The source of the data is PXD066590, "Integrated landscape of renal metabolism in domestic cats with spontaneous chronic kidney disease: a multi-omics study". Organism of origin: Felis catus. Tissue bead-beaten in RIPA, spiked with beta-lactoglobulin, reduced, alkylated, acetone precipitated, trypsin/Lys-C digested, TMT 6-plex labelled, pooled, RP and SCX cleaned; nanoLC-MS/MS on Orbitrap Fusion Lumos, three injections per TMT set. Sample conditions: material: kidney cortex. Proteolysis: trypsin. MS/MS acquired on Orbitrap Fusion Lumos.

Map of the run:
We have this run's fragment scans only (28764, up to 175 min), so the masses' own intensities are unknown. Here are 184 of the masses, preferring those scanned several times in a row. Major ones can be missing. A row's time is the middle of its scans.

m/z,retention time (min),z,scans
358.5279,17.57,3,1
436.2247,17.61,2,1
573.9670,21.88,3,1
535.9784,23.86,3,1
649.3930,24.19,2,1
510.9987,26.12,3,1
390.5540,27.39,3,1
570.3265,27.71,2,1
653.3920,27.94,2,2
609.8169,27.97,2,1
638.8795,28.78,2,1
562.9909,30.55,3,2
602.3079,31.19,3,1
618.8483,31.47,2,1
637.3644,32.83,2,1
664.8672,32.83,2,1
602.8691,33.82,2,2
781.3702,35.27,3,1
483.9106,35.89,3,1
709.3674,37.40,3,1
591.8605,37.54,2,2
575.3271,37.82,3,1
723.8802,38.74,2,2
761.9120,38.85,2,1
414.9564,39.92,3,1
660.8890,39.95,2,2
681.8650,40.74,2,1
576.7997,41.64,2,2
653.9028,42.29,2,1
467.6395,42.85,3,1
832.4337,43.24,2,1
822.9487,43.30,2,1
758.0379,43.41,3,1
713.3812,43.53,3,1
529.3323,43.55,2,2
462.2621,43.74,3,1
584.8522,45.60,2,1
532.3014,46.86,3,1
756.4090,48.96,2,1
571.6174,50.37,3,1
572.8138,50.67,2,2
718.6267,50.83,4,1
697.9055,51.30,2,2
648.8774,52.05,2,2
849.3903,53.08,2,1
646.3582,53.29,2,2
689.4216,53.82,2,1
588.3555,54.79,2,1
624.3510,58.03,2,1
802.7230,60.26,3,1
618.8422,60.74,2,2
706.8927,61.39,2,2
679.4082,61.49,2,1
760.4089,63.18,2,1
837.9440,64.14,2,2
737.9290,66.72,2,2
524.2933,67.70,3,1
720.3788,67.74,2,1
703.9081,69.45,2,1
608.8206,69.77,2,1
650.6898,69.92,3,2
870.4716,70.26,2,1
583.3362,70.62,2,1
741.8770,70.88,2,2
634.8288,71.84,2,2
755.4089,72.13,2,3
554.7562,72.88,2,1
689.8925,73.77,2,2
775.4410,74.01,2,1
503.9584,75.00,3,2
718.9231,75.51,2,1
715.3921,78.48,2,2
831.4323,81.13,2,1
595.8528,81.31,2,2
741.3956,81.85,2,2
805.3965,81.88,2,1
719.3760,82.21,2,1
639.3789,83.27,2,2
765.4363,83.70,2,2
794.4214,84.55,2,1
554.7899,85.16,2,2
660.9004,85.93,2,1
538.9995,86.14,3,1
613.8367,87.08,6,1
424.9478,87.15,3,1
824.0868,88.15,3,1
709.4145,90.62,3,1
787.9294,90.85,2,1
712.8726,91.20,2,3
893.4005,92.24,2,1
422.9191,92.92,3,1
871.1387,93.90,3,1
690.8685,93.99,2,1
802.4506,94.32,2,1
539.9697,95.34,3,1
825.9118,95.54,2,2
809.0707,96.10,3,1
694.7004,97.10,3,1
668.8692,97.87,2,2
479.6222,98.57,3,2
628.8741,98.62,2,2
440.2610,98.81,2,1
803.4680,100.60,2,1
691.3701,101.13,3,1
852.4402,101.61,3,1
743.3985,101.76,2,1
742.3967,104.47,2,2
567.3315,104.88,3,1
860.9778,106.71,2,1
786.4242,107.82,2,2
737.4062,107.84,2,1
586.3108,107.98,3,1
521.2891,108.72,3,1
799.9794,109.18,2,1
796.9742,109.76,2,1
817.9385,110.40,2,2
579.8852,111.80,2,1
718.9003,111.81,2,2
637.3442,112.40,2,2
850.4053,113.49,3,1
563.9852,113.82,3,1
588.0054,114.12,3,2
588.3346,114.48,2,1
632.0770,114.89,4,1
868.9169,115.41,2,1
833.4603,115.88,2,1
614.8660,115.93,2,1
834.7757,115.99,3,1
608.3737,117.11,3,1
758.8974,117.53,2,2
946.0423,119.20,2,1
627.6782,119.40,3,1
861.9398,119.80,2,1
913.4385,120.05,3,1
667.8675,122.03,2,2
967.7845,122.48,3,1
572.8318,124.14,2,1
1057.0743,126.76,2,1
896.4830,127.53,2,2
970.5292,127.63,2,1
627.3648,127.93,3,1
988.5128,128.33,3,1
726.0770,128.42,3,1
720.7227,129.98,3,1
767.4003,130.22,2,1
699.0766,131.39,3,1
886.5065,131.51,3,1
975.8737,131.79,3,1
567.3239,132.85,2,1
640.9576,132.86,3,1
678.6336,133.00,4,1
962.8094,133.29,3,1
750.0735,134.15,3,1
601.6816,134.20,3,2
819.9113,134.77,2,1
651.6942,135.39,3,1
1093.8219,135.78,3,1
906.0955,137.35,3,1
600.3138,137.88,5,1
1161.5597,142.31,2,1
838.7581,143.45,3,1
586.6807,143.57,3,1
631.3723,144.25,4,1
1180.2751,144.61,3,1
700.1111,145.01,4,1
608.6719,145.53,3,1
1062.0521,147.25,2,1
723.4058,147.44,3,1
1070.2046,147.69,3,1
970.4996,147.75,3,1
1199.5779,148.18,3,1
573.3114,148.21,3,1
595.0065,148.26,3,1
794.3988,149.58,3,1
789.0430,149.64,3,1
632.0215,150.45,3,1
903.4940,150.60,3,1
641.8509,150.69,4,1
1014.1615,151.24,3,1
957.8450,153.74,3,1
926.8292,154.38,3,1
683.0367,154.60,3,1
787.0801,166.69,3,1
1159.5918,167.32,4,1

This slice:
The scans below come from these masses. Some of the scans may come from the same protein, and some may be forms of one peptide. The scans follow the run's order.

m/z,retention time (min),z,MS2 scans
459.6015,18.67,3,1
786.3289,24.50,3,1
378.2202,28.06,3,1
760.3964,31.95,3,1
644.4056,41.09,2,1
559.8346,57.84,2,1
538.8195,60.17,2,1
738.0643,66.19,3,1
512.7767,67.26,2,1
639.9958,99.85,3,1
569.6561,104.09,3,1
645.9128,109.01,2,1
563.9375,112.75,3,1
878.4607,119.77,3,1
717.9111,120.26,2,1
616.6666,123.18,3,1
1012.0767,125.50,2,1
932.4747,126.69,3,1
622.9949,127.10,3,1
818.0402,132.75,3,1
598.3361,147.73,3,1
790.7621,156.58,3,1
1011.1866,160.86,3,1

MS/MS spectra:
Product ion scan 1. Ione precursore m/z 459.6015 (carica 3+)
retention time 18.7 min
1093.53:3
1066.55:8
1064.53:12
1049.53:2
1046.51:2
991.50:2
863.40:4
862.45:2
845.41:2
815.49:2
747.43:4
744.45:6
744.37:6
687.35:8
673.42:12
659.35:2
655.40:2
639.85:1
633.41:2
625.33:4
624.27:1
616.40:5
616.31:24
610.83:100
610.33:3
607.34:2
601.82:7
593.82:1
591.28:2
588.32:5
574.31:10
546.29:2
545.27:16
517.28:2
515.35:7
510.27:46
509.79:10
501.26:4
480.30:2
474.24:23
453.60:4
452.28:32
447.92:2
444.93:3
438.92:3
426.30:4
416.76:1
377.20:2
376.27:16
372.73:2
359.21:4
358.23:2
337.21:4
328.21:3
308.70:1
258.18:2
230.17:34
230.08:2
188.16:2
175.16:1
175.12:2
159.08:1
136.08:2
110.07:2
Marked peaks:
  376.27 y1
  416.76 y6++
  452.28 y7++
  509.79 y8++
  359.21 b1
  474.24 b2
  545.27 b3
  616.31 b4
  687.35 b5
  744.37 b6
  845.41 b7
  501.26 b8++
  515.35 y2-NH3
  258.18 y2-NH3++
  616.40 y3-NH3
  308.70 y3-NH3++
  673.42 y4-NH3
  337.21 y4-NH3++
  744.45 y5-NH3
  372.73 y5-NH3++
  815.49 y6-NH3
  517.28 a3
  588.32 a4
  659.35 a5
  453.60 precursor-H2O+++
  230.17 whole tag
Possible sequences:
- (tmt)-EDAAAGTRK(tmt), 0.99
Source protein: Dihydropyrimidinase (DPYS, I4DDA6)

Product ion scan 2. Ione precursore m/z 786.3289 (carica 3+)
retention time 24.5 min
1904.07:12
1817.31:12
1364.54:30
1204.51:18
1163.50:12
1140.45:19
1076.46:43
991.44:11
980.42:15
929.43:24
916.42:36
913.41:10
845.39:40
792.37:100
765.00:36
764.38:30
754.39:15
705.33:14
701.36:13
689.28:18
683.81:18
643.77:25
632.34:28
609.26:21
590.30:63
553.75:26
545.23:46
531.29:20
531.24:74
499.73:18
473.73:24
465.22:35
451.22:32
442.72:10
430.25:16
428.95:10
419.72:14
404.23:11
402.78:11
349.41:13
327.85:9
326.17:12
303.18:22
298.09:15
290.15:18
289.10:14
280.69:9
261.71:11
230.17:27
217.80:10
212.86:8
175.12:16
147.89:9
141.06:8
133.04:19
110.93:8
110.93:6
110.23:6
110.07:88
Marked peaks:
  175.12 y1
  303.18 y3
  404.23 y4
  590.30 y5
  705.33 y6
  980.42 y9
  1140.45 y10
  430.25 b2
  531.29 b3
  632.34 b4
  792.37 b5
  929.43 b6
  465.22 b6++
  545.23 b7++
  609.26 b8++
  689.28 b9++
  845.39 y8-CH4SO
  916.42 y9-CH4SO
  1076.46 y10-CH4SO
  1204.51 y11-CH4SO
  1364.54 y12-CH4SO
  764.38 a5
  765.00 precursor-CH4SO+++
  289.10 internal-C(cam)Q
  298.09 internal-C(cam)H
  110.07 Imm-H
  133.04 Imm-C(cam)
  230.17 whole tag
Possible sequences:
- (tmt)-AETTC(cam)HC(cam)QC(cam)AGM(ox)DWTGAR, 0.99
Source protein: Resistin (RETN, A0ABI8AC26)

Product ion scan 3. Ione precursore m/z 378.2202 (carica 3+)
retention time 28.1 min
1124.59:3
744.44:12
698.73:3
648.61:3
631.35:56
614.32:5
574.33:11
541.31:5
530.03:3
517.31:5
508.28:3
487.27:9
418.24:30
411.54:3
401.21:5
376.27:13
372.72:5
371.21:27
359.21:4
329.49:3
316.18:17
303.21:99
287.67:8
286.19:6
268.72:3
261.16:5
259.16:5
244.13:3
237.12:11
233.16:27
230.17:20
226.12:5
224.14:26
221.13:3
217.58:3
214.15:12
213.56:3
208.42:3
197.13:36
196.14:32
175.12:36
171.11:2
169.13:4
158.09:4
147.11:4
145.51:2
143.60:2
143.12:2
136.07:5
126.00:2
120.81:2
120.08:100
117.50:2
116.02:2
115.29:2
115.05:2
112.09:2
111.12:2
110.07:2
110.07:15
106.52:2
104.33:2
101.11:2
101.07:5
Marked peaks: none
Possible sequences: no peptide assigned

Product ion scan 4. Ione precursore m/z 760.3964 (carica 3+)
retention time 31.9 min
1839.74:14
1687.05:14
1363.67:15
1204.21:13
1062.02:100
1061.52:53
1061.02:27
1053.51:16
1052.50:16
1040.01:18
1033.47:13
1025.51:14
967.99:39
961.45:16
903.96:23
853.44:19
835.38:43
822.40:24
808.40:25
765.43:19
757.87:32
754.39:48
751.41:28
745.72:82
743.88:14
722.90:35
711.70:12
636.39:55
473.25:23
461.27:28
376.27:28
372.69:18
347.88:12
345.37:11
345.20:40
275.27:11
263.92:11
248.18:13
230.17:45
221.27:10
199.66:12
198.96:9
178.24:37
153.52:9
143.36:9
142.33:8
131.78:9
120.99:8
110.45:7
Marked peaks:
  376.27 y1
  636.39 y3
  765.43 y4
  461.27 y5++
  722.90 y10++
  853.44 y12++
  903.96 y13++
  967.99 y14++
  345.20 b1
  473.25 b2
  835.38 b5
  1033.47 b7
  757.87 b11++
  822.40 b12++
  754.39 precursor-H2O+++
  230.17 whole tag
Possible sequences:
- (tmt)-DQTC(cam)TPTPVEREPYK(tmt), 0.99
Source protein: Dihydropyrimidinase (DPYS, I4DDA6)

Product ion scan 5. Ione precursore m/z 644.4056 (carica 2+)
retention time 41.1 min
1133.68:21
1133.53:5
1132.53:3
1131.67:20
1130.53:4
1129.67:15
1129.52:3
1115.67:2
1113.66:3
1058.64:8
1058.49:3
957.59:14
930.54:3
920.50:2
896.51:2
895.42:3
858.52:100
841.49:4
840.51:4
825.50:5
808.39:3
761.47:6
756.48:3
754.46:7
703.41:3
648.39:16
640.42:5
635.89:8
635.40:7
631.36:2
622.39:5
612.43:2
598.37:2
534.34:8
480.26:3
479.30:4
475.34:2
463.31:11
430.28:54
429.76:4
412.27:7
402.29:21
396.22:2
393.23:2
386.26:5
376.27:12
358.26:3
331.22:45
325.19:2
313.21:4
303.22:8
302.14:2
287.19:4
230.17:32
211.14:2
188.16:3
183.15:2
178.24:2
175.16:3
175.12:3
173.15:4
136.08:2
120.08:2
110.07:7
Marked peaks:
  376.27 y1
  463.31 y2
  534.34 y3
  648.39 y4
  761.47 y5
  858.52 y6
  429.76 y6++
  957.59 y7
  479.30 y7++
  331.22 b1
  430.28 b2
  640.42 b4
  754.46 b5
  825.50 b6
  358.26 y1-H2O
  631.36 y4-NH3
  840.51 y6-H2O
  841.49 y6-NH3
  412.27 b2-H2O
  303.22 a1
  402.29 a2
  612.43 a4
  635.40 precursor-H2O++
  635.89 precursor-NH3++
  183.15 internal-PL-CO
  211.14 internal-PL
  325.19 internal-PLN
  396.22 internal-PLNA
  230.17 whole tag
Possible sequences:
- (tmt)-TVPLNASK(tmt), 0.99
Source protein: Vesicle-associated membrane protein-associated protein A (VAPA, A0ABI7WAU4)

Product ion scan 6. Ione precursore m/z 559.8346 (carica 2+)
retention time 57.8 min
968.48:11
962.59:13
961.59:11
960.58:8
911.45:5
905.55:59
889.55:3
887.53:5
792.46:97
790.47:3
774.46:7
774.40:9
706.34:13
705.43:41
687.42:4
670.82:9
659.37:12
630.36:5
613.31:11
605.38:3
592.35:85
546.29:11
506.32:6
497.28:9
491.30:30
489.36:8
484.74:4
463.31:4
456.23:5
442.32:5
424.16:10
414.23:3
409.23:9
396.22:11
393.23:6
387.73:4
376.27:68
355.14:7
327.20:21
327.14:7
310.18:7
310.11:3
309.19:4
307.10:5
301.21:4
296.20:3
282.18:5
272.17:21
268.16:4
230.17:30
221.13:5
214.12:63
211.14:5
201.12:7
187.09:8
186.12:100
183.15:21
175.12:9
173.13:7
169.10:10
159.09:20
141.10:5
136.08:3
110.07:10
Marked peaks:
  376.27 y1
  491.30 y2
  592.35 y3
  705.43 y4
  792.46 y5
  905.55 y6
  214.12 b2
  327.20 b3
  414.23 b4
  687.42 y4-H2O
  774.46 y5-H2O
  387.73 y5-H2O++
  887.53 y6-H2O
  309.19 b3-H2O
  310.18 b3-NH3
  396.22 b4-H2O
  186.12 a2
  173.13 internal-LS-CO
  201.12 internal-LS
  230.17 whole tag
Possible sequences:
- NVLSLTDK(tmt), 0.99
Source protein: Integrin beta-1 (ITGB1, P53713)

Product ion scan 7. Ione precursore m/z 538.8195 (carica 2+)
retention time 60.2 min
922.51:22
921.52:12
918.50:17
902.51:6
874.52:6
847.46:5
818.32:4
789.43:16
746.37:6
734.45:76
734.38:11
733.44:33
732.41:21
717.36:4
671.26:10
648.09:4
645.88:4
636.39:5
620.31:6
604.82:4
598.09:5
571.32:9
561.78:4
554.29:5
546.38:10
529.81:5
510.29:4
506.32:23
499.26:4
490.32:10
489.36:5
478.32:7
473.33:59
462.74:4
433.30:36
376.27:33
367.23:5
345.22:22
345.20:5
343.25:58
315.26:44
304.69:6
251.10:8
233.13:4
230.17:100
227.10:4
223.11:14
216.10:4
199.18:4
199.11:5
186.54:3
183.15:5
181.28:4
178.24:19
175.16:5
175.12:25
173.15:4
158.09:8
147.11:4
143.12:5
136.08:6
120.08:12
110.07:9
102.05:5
Marked peaks:
  175.12 y1
  345.22 y3
  571.32 y5
  734.38 y6
  343.25 b1
  506.32 b2
  732.41 b4
  789.43 b5
  902.51 b6
  158.09 y1-NH3
  554.29 y5-NH3
  717.36 y6-NH3
  315.26 a1
  478.32 a2
  874.52 a6
  529.81 precursor-H2O++
  102.05 Imm-E
  136.08 Imm-Y
  230.17 whole tag
Possible sequences:
- (tmt)-LYPEGLR, 0.65
Source protein: V-type proton ATPase subunit (ATP6V0D2, A0ABI7XST4), if the peptide is right

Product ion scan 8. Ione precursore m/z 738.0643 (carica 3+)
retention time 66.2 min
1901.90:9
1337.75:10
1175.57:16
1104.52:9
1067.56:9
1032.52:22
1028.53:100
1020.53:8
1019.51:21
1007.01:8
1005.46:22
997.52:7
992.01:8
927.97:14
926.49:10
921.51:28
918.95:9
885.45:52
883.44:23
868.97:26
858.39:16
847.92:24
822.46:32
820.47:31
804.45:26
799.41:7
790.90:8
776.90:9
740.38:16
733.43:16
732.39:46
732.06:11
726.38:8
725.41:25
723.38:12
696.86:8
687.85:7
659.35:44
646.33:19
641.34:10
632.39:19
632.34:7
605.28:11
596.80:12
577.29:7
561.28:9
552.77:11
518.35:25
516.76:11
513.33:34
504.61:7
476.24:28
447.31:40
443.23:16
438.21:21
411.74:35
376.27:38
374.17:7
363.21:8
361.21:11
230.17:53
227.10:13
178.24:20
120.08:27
Marked peaks:
  376.27 y1
  447.31 y2
  518.35 y3
  632.39 y4
  733.43 y5
  820.47 y6
  921.51 y7
  1337.75 y11
  804.45 y13++
  868.97 y14++
  926.49 y15++
  361.21 b1
  476.24 b2
  605.28 b3
  438.21 b5++
  561.28 b7++
  596.80 b8++
  646.33 b9++
  696.86 b10++
  740.38 b11++
  790.90 b12++
  847.92 b13++
  883.44 b14++
  918.95 b15++
  858.39 b5-NH3
  1005.46 b6-NH3
  1104.52 b7-NH3
  552.77 b7-NH3++
  1175.57 b8-NH3
  687.85 b10-H2O++
  577.29 a3
  732.06 precursor-H2O+++
  732.39 precursor-NH3+++
  120.08 Imm-F
  230.17 whole tag
Possible sequences:
- (tmt)-MDENRFVAVTSTNAAK(tmt), 0.99
Source protein: Dihydropyrimidinase (DPYS, I4DDA6)

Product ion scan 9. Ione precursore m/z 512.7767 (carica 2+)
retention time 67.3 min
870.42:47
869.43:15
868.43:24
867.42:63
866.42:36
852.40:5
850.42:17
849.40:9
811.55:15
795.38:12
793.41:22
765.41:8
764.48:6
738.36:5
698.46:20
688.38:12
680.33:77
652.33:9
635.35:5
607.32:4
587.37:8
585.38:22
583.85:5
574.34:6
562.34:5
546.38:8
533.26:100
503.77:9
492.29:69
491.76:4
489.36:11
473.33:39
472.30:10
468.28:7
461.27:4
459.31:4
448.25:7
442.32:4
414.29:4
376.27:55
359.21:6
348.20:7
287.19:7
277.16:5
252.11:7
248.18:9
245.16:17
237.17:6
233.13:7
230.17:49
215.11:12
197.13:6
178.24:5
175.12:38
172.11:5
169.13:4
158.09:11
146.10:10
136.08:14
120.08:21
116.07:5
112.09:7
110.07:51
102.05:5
Marked peaks:
  175.12 y1
  492.29 y4
  607.32 y5
  738.36 y6
  287.19 b1
  533.26 b3
  680.33 b4
  793.41 b5
  850.42 b6
  158.09 y1-NH3
  215.11 y2-NH3
  652.33 a4
  765.41 a5
  503.77 precursor-H2O++
  112.09 Imm-R-NH3
  120.08 Imm-F
  230.17 whole tag
Possible sequences:
- (tmt)-GMDFIGR, 0.99
Source protein: Rhodanese domain-containing protein (PDPR, A0ABI7W0Z3)

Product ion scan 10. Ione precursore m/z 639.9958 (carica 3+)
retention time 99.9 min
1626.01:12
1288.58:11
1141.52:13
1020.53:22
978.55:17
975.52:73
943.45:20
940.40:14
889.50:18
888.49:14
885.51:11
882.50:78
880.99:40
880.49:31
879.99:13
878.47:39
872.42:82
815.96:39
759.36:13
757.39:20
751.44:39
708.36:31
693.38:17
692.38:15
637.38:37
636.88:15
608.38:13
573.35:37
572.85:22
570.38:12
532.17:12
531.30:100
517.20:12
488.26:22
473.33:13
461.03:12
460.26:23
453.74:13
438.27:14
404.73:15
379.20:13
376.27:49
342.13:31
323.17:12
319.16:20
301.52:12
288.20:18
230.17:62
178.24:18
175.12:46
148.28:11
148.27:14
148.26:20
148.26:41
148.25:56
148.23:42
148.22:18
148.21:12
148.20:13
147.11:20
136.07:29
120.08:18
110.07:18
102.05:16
Marked peaks:
  175.12 y1
  708.36 y5
  878.47 y7
  975.52 y8
  488.26 y8++
  460.26 b2
  531.30 b3
  757.39 b5
  872.42 b6
  943.45 b7
  342.13 internal-PED
  102.05 Imm-E
  136.07 Imm-Y
  230.17 whole tag
Possible sequences:
- (tmt)-TEAPEDAPGIQELYR, 0.99
Source protein: Iron hydrogenase small subunit domain-containing protein (CIAO3, A0ABI7WK47)

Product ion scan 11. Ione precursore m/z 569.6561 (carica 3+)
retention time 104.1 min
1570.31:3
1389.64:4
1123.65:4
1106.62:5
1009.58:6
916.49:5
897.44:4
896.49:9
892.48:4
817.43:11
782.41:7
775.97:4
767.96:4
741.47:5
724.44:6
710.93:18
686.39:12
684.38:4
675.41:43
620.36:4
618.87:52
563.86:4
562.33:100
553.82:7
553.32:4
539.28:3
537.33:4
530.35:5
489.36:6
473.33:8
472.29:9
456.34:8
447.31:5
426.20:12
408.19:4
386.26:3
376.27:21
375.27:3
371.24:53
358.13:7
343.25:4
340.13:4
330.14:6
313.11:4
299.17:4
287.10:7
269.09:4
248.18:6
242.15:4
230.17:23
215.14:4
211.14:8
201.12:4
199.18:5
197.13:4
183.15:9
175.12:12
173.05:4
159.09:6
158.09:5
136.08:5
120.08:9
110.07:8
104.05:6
Marked peaks:
  175.12 y1
  472.29 y4
  741.47 y6
  371.24 y6++
  1123.65 y10
  562.33 y10++
  618.87 y11++
  675.41 y12++
  710.93 y13++
  767.96 y14++
  173.05 b2
  287.10 b3
  358.13 b4
  158.09 y1-NH3
  724.44 y6-NH3
  896.49 y8-NH3
  1009.58 y9-NH3
  1106.62 y10-NH3
  553.32 y10-H2O++
  553.82 y10-NH3++
  269.09 b3-H2O
  340.13 b4-H2O
  330.14 a4
  183.15 internal-LP-CO
  197.13 internal-PV
  201.12 internal-VT
  211.14 internal-LP
  299.17 internal-NAL
Possible sequences:
- GDNALLPIGDLRPVTR, 0.99
Source protein: Intercellular adhesion molecule 1 (ICAM1, A0ABI7Z913)

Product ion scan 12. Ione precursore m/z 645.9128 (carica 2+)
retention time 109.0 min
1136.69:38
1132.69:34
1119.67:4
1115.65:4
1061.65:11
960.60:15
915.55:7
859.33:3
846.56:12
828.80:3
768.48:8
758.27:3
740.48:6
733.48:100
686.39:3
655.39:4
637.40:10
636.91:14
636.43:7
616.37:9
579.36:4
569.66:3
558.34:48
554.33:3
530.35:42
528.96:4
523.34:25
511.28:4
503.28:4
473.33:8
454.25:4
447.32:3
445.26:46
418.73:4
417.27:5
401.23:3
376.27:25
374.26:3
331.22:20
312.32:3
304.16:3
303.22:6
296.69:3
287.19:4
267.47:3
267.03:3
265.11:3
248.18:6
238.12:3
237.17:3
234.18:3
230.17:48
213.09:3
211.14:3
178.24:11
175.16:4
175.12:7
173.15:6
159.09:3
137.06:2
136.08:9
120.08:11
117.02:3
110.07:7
Marked peaks:
  376.27 y1
  523.34 y2
  636.43 y3
  733.48 y4
  846.56 y5
  960.60 y6
  331.22 b1
  445.26 b2
  558.34 b3
  655.39 b4
  768.48 b5
  915.55 b6
  303.22 a1
  417.27 a2
  530.35 a3
  740.48 a5
  636.91 precursor-H2O++
  637.40 precursor-NH3++
  211.14 internal-LP
  120.08 Imm-F
  230.17 whole tag
Possible sequences:
- (tmt)-TNLPIFK(tmt), 0.99
Source protein: PX domain-containing protein (SNX12, A0ABI7WV40)

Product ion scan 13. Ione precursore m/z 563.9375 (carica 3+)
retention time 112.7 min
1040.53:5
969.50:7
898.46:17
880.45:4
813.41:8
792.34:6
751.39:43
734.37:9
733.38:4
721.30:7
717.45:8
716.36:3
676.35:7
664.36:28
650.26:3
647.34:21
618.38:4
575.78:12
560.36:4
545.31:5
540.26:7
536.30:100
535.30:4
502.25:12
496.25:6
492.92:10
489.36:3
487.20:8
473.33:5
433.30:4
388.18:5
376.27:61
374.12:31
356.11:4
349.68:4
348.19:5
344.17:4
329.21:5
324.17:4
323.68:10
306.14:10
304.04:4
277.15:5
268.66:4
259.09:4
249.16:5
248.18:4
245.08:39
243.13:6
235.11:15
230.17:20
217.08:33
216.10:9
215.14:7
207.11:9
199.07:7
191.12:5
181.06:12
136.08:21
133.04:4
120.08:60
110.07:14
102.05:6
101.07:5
Marked peaks:
  376.27 y1
  536.30 y2
  268.66 y2++
  664.36 y3
  751.39 y4
  898.46 y5
  969.50 y6
  1040.53 y7
  245.08 b2
  374.12 b3
  487.20 b4
  650.26 b5
  721.30 b6
  792.34 b7
  647.34 y3-NH3
  324.17 y3-NH3++
  733.38 y4-H2O
  734.37 y4-NH3
  880.45 y5-H2O
  356.11 b3-H2O
  217.08 a2
  207.11 internal-YA-CO
  215.14 internal-EL-CO
  216.10 internal-SQ
  235.11 internal-YA
  243.13 internal-EL
  249.16 internal-LY-CO
  259.09 internal-EE
  277.15 internal-LY
  306.14 internal-YAA
  348.19 internal-LYA
  101.07 Imm-Q
  102.05 Imm-E
  120.08 Imm-F
  133.04 Imm-C(cam)
  136.08 Imm-Y
  230.17 whole tag
Possible sequences:
- DEELYAAFSQC(cam)K(tmt), 0.99
Source protein: Dihydropyrimidinase (DPYS, I4DDA6)

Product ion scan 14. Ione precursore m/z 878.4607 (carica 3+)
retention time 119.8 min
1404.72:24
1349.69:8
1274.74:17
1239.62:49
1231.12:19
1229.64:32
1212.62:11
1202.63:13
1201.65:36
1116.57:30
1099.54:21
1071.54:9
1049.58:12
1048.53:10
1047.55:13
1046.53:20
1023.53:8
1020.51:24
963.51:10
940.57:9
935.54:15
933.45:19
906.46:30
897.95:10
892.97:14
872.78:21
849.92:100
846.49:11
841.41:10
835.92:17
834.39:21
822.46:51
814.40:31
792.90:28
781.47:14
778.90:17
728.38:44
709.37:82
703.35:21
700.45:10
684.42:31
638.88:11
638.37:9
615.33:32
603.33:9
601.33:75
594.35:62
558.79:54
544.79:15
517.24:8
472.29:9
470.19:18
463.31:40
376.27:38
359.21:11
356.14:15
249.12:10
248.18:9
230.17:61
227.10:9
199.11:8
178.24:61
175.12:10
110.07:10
Marked peaks:
  376.27 y1
  463.31 y2
  594.35 y3
  709.37 y4
  822.46 y5
  935.54 y6
  1049.58 y7
  1404.72 y10
  359.21 b1
  472.29 b2
  603.33 b3
  1116.57 b7
  558.79 b7++
  1229.64 b8
  615.33 b8++
  728.38 b10++
  792.90 b11++
  849.92 b12++
  906.46 b13++
  1020.51 b15++
  1099.54 b7-NH3
  1212.62 b8-NH3
  841.41 b12-NH3++
  897.95 b13-NH3++
  1201.65 a8
  872.78 precursor-NH3+++
  199.11 internal-PE-CO
  227.10 internal-PE
  356.14 internal-PEE
  470.19 internal-PEEN
  230.17 whole tag
Possible sequences:
- (tmt)-ELMRENNIPEENLIDMSK(tmt), 0.99
Source protein: Lipocalin/cytosolic fatty-acid binding domain-containing protein (LOC109496317, A0ABI7VUI2)
Likely also present: (tmt)-DGDSVMVLPTIPEDEAK(tmt)K(tmt) (3+, m/z 877.82): b3 517.24, b5 703.35, b6 834.39, b7 933.45, b8 1046.53, y7 1274.74

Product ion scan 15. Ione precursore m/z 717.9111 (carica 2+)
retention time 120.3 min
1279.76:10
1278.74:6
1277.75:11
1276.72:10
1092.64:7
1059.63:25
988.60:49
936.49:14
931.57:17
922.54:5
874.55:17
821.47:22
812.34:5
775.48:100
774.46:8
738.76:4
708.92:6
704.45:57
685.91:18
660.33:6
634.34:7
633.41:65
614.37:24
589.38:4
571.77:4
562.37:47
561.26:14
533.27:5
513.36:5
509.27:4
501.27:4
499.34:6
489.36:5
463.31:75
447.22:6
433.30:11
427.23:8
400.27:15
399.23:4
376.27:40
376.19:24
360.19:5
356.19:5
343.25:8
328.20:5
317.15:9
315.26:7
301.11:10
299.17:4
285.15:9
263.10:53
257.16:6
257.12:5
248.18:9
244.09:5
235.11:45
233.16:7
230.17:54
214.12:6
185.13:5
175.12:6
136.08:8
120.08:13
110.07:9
Marked peaks:
  376.27 y1
  463.31 y2
  562.37 y3
  633.41 y4
  704.45 y5
  775.48 y6
  874.55 y7
  931.57 y8
  988.60 y9
  1059.63 y10
  263.10 b2
  376.19 b3
  447.22 b4
  561.26 b6
  660.33 b7
  235.11 a2
  533.27 a6
  185.13 internal-LA
  214.12 internal-GGV
  285.15 internal-AGGV
  299.17 internal-LAGG
  120.08 Imm-F
  230.17 whole tag
Possible sequences:
- DFLAGGVAAAVSK(tmt), 0.99
Source protein: ADP/ATP translocase (SLC25A4, A0ABI7X1I6)

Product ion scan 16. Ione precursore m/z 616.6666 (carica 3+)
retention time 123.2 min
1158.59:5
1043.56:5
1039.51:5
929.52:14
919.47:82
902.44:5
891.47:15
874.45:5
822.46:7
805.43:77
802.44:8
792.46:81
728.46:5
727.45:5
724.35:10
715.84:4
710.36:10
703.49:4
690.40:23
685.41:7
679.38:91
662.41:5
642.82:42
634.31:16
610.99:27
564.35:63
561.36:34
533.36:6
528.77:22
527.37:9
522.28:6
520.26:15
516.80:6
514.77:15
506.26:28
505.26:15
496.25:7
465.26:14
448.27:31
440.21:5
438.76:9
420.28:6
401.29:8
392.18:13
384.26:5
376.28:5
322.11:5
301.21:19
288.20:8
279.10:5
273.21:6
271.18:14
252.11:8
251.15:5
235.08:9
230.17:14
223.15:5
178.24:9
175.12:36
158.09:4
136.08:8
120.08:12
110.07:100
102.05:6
Marked peaks:
  175.12 y1
  288.20 y2
  401.29 y3
  564.35 y4
  679.38 y5
  792.46 y6
  929.52 y7
  465.26 y7++
  1043.56 y8
  522.28 y8++
  1158.59 y9
  301.21 b1
  448.27 b2
  561.36 b3
  690.40 b4
  805.43 b5
  919.47 b6
  528.77 b7++
  642.82 b9++
  724.35 b10++
  158.09 y1-NH3
  271.18 y2-NH3
  384.26 y3-NH3
  902.44 b6-NH3
  1039.51 b7-NH3
  520.26 b7-NH3++
  634.31 b9-NH3++
  715.84 b10-NH3++
  273.21 a1
  420.28 a2
  533.36 a3
  662.41 a4
  891.47 a6
  610.99 precursor-NH3+++
  223.15 internal-HL-CO
  251.15 internal-HL
  252.11 internal-NH
  279.10 internal-DY
  392.18 internal-LDY
  102.05 Imm-E
  110.07 Imm-H
  120.08 Imm-F
  136.08 Imm-Y
  230.17 whole tag
Possible sequences:
- (tmt)-AFLEDNHLDYIIR, 0.99
Source protein: Serine/threonine-protein phosphatase (PPP5C, A0ABI8A694)

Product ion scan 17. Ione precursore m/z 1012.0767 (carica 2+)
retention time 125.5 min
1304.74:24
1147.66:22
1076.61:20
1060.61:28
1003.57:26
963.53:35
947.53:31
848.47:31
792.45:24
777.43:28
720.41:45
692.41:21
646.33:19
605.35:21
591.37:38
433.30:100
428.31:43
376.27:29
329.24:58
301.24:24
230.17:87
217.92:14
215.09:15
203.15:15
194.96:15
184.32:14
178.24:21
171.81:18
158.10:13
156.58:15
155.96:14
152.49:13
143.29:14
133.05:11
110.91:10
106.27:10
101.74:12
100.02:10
Marked peaks:
  376.27 y1
  433.30 y2
  605.35 y4
  777.43 y6
  963.53 y8
  1076.61 y9
  329.24 b1
  428.31 b2
  591.37 b3
  720.41 b4
  848.47 b6
  947.53 b7
  1060.61 b8
  1147.66 b9
  301.24 a1
  692.41 a4
  1003.57 precursor-NH3++
  230.17 whole tag
Possible sequences:
- (tmt)-VVYEAGVLSVTAGDGK(tmt), 0.99
Source protein: Dihydropyrimidinase (DPYS, I4DDA6)

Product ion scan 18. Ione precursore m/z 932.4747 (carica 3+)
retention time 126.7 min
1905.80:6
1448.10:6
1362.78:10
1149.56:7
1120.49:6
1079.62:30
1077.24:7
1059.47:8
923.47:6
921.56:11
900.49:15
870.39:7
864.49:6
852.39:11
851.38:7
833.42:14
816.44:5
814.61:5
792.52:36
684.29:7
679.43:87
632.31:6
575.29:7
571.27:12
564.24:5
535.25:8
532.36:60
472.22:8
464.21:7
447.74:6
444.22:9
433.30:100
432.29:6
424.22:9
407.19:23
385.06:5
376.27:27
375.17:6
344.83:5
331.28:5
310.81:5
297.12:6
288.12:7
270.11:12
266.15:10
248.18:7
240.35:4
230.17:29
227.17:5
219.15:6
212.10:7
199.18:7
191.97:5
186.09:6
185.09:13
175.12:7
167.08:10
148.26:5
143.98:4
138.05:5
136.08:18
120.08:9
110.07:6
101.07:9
Marked peaks:
  376.27 y1
  433.30 y2
  532.36 y3
  679.43 y4
  792.52 y5
  921.56 y6
  1079.62 y8
  1362.78 y11
  375.17 b4
  472.22 b5
  684.29 b7
  870.39 b9
  1120.49 b11
  852.39 b9-H2O
  444.22 a5
  167.08 internal-PS-H2O
  185.09 internal-PS
  186.09 internal-GQ
  212.10 internal-GGP
  270.11 internal-GTE-H2O
  288.12 internal-GTE
  407.19 internal-PPPD
  571.27 internal-PSVGTE
  101.07 Imm-Q
  120.08 Imm-F
  136.08 Imm-Y
  230.17 whole tag
Possible sequences:
- YGGPPPDSVYSGQQPSVGTEIFVGK(tmt), 0.99
Source protein: Synaptotagmin binding cytoplasmic RNA interacting protein (SYNCRIP, A0ABI7Y5X3)

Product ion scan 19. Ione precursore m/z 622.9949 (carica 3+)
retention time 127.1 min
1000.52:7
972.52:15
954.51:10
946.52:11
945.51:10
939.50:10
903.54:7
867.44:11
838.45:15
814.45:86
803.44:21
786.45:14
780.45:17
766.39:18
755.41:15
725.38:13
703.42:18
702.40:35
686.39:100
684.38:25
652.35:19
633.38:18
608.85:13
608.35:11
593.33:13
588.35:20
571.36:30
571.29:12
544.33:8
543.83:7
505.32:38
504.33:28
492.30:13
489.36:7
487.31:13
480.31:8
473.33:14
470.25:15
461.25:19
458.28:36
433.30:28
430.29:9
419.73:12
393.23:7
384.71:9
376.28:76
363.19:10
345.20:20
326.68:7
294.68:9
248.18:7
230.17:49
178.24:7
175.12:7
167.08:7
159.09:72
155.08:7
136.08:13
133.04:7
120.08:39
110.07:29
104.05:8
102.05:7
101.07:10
Marked peaks:
  376.28 y1
  505.32 y2
  652.35 y3
  326.68 y3++
  766.39 y4
  867.44 y5
  345.20 b1
  458.28 b2
  571.36 b3
  686.39 b4
  814.45 b5
  1000.52 b6
  487.31 y2-H2O
  588.35 y3-CH4SO
  294.68 y3-CH4SO++
  702.40 y4-CH4SO
  803.44 y5-CH4SO
  430.29 a2
  786.45 a5
  101.07 Imm-Q
  102.05 Imm-E
  104.05 Imm-M
  159.09 Imm-W
  230.17 whole tag
Possible sequences:
- (tmt)-DILDQWTNM(ox)EK(tmt), 0.99
Source protein: medium-chain acyl-CoA ligase (ACSM3, A0ABI7Z0V5)

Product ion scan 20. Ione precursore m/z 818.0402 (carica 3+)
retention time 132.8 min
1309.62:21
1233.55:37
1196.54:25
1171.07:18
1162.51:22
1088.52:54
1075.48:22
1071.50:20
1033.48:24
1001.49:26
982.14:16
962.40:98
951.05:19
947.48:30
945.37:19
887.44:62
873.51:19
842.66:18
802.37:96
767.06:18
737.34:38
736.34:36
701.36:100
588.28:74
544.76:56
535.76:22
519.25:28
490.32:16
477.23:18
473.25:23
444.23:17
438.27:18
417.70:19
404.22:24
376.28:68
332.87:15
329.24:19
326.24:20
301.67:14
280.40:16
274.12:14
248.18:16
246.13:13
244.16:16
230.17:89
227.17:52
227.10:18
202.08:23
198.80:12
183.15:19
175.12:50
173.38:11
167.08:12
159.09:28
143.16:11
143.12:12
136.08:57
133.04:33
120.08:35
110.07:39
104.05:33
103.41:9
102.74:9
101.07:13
Marked peaks:
  175.12 y1
  404.22 y3
  519.25 y4
  802.37 y7
  962.40 y8
  1075.48 y9
  1162.51 y10
  1233.55 y11
  473.25 b2
  588.28 b3
  701.36 b4
  887.44 b5
  1001.49 b6
  1088.52 b7
  945.37 y8-NH3
  1071.50 b7-NH3
  202.08 internal-NS
  246.13 internal-IC(cam)-CO
  274.12 internal-IC(cam)
  101.07 Imm-Q
  104.05 Imm-M
  133.04 Imm-C(cam)
  159.09 Imm-W
  230.17 whole tag
Possible sequences:
- (tmt)-NEDLWNSMASIC(cam)PADDTQR, 0.99
Source protein: Aminopeptidase (ERAP1, A0ABI7WVQ6)

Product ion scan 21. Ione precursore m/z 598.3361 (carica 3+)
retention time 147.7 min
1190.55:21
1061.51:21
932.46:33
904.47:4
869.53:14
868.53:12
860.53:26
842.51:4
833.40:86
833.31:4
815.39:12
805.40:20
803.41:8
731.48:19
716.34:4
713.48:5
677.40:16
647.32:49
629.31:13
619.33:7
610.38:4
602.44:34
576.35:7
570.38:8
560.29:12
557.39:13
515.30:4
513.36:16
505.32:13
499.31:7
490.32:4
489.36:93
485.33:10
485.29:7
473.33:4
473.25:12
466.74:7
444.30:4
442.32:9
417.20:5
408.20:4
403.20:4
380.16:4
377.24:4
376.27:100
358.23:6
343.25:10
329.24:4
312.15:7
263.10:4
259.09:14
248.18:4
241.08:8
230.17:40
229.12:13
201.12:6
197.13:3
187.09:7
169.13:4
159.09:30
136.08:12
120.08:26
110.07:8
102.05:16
Marked peaks:
  376.27 y1
  489.36 y2
  602.44 y3
  731.48 y4
  860.53 y5
  358.23 b1
  473.25 b2
  560.29 b3
  647.32 b4
  833.40 b5
  932.46 b6
  1061.51 b7
  1190.55 b8
  713.48 y4-H2O
  842.51 y5-H2O
  629.31 b4-H2O
  815.39 b5-H2O
  619.33 a4
  805.40 a5
  904.47 a6
  201.12 internal-VE-CO
  229.12 internal-VE
  241.08 internal-EE-H2O
  259.09 internal-EE
  102.05 Imm-E
  159.09 Imm-W
  230.17 whole tag
Possible sequences:
- (tmt)-QDSSWVEELLK(tmt) selected as M+1, 0.99
Source protein: SMB domain-containing protein (ENPP1, A0ABI7XJ54)

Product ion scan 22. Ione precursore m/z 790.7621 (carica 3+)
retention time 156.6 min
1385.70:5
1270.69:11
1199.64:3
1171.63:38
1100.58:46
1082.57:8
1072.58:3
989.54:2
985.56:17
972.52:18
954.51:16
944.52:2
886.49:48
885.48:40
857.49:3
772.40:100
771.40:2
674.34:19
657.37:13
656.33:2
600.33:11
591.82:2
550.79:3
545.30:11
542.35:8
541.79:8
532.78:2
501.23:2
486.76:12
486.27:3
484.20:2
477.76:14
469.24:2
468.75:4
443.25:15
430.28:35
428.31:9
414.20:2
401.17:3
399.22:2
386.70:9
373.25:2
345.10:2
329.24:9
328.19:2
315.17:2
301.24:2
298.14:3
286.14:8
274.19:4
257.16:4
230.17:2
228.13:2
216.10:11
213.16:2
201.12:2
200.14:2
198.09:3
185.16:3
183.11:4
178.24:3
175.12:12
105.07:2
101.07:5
Marked peaks:
  175.12 y1
  274.19 y2
  373.25 y3
  430.28 y4
  545.30 y5
  674.34 y6
  886.49 y8
  985.56 y9
  1171.63 y11
  329.24 b1
  428.31 b2
  542.35 b3
  657.37 b4
  772.40 b5
  885.48 b6
  972.52 b7
  1100.58 b8
  1199.64 b9
  1385.70 b11
  257.16 y2-NH3
  656.33 y6-H2O
  954.51 b7-H2O
  1082.57 b8-H2O
  301.24 a1
  857.49 a6
  944.52 a7
  1072.58 a8
  183.11 internal-LS-H2O
  185.16 internal-VL-CO
  198.09 internal-SQ-H2O
  200.14 internal-QV-CO
  201.12 internal-LS
  213.16 internal-VL
  216.10 internal-SQ
  228.13 internal-QV
  286.14 internal-VAD
  315.17 internal-SQV
  328.19 internal-DVL
  345.10 internal-NDD
  399.22 internal-ADVL
  401.17 internal-VEDG
  414.20 internal-QVAD
  101.07 Imm-Q
  230.17 whole tag
Possible sequences:
- (tmt)-VVNDDLSQVADVLVEDGVVR, 0.99
Source protein: Dihydropyrimidinase (DPYS, I4DDA6)

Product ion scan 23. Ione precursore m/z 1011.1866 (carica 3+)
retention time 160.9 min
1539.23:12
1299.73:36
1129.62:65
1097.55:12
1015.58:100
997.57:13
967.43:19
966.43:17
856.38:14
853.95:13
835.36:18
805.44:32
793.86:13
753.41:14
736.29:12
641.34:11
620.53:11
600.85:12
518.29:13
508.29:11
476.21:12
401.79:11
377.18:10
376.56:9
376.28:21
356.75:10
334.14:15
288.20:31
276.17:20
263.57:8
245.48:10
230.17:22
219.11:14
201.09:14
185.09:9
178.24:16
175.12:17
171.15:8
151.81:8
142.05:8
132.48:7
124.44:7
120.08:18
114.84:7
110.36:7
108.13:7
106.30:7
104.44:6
Marked peaks: none
Possible sequences: no reliable match

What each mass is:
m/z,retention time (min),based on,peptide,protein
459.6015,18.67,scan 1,(tmt)-EDAAAGTRK(tmt),DPYS
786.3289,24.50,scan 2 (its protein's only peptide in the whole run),(tmt)-AETTC(cam)HC(cam)QC(cam)AGM(ox)DWTGAR,RETN (rests on one peptide)
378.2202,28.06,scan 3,unlabelled,-
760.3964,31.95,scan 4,(tmt)-DQTC(cam)TPTPVEREPYK(tmt),DPYS
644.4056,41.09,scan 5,(tmt)-TVPLNASK(tmt),VAPA
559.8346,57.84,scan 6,NVLSLTDK(tmt),ITGB1
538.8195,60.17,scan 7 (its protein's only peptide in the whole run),(tmt)-LYPEGLR (uncertain),"ATP6V0D2, if the peptide is right (rests on one peptide)"
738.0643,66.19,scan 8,(tmt)-MDENRFVAVTSTNAAK(tmt),DPYS
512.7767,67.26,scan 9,(tmt)-GMDFIGR,PDPR
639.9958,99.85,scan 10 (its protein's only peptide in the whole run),(tmt)-TEAPEDAPGIQELYR,CIAO3 (rests on one peptide)
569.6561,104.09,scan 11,GDNALLPIGDLRPVTR,ICAM1
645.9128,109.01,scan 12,(tmt)-TNLPIFK(tmt),SNX12
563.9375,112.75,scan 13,DEELYAAFSQC(cam)K(tmt),DPYS
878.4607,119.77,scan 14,(tmt)-ELMRENNIPEENLIDMSK(tmt),Lipocalin/cytosolic fatty-acid binding domain-containing protein (A0ABI7VUI2)
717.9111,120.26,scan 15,DFLAGGVAAAVSK(tmt),SLC25A4
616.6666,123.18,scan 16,(tmt)-AFLEDNHLDYIIR,PPP5C
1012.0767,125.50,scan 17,(tmt)-VVYEAGVLSVTAGDGK(tmt),DPYS
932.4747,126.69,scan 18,YGGPPPDSVYSGQQPSVGTEIFVGK(tmt),SYNCRIP
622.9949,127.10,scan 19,(tmt)-DILDQWTNM(ox)EK(tmt),ACSM3
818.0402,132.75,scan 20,(tmt)-NEDLWNSMASIC(cam)PADDTQR,ERAP1
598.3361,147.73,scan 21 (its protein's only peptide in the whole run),(tmt)-QDSSWVEELLK(tmt) selected as M+1,ENPP1 (rests on one peptide)
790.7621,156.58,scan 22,(tmt)-VVNDDLSQVADVLVEDGVVR,DPYS
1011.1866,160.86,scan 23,unlabelled,-

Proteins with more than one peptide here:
- Scans 1, 4, 8, 13, 17 and 22: 6 peptides of Dihydropyrimidinase (DPYS, I4DDA6). These scans cover residues 14-33, 172-183, 369-384, 446-461, 480-494 and 507-515 of its 519 residues.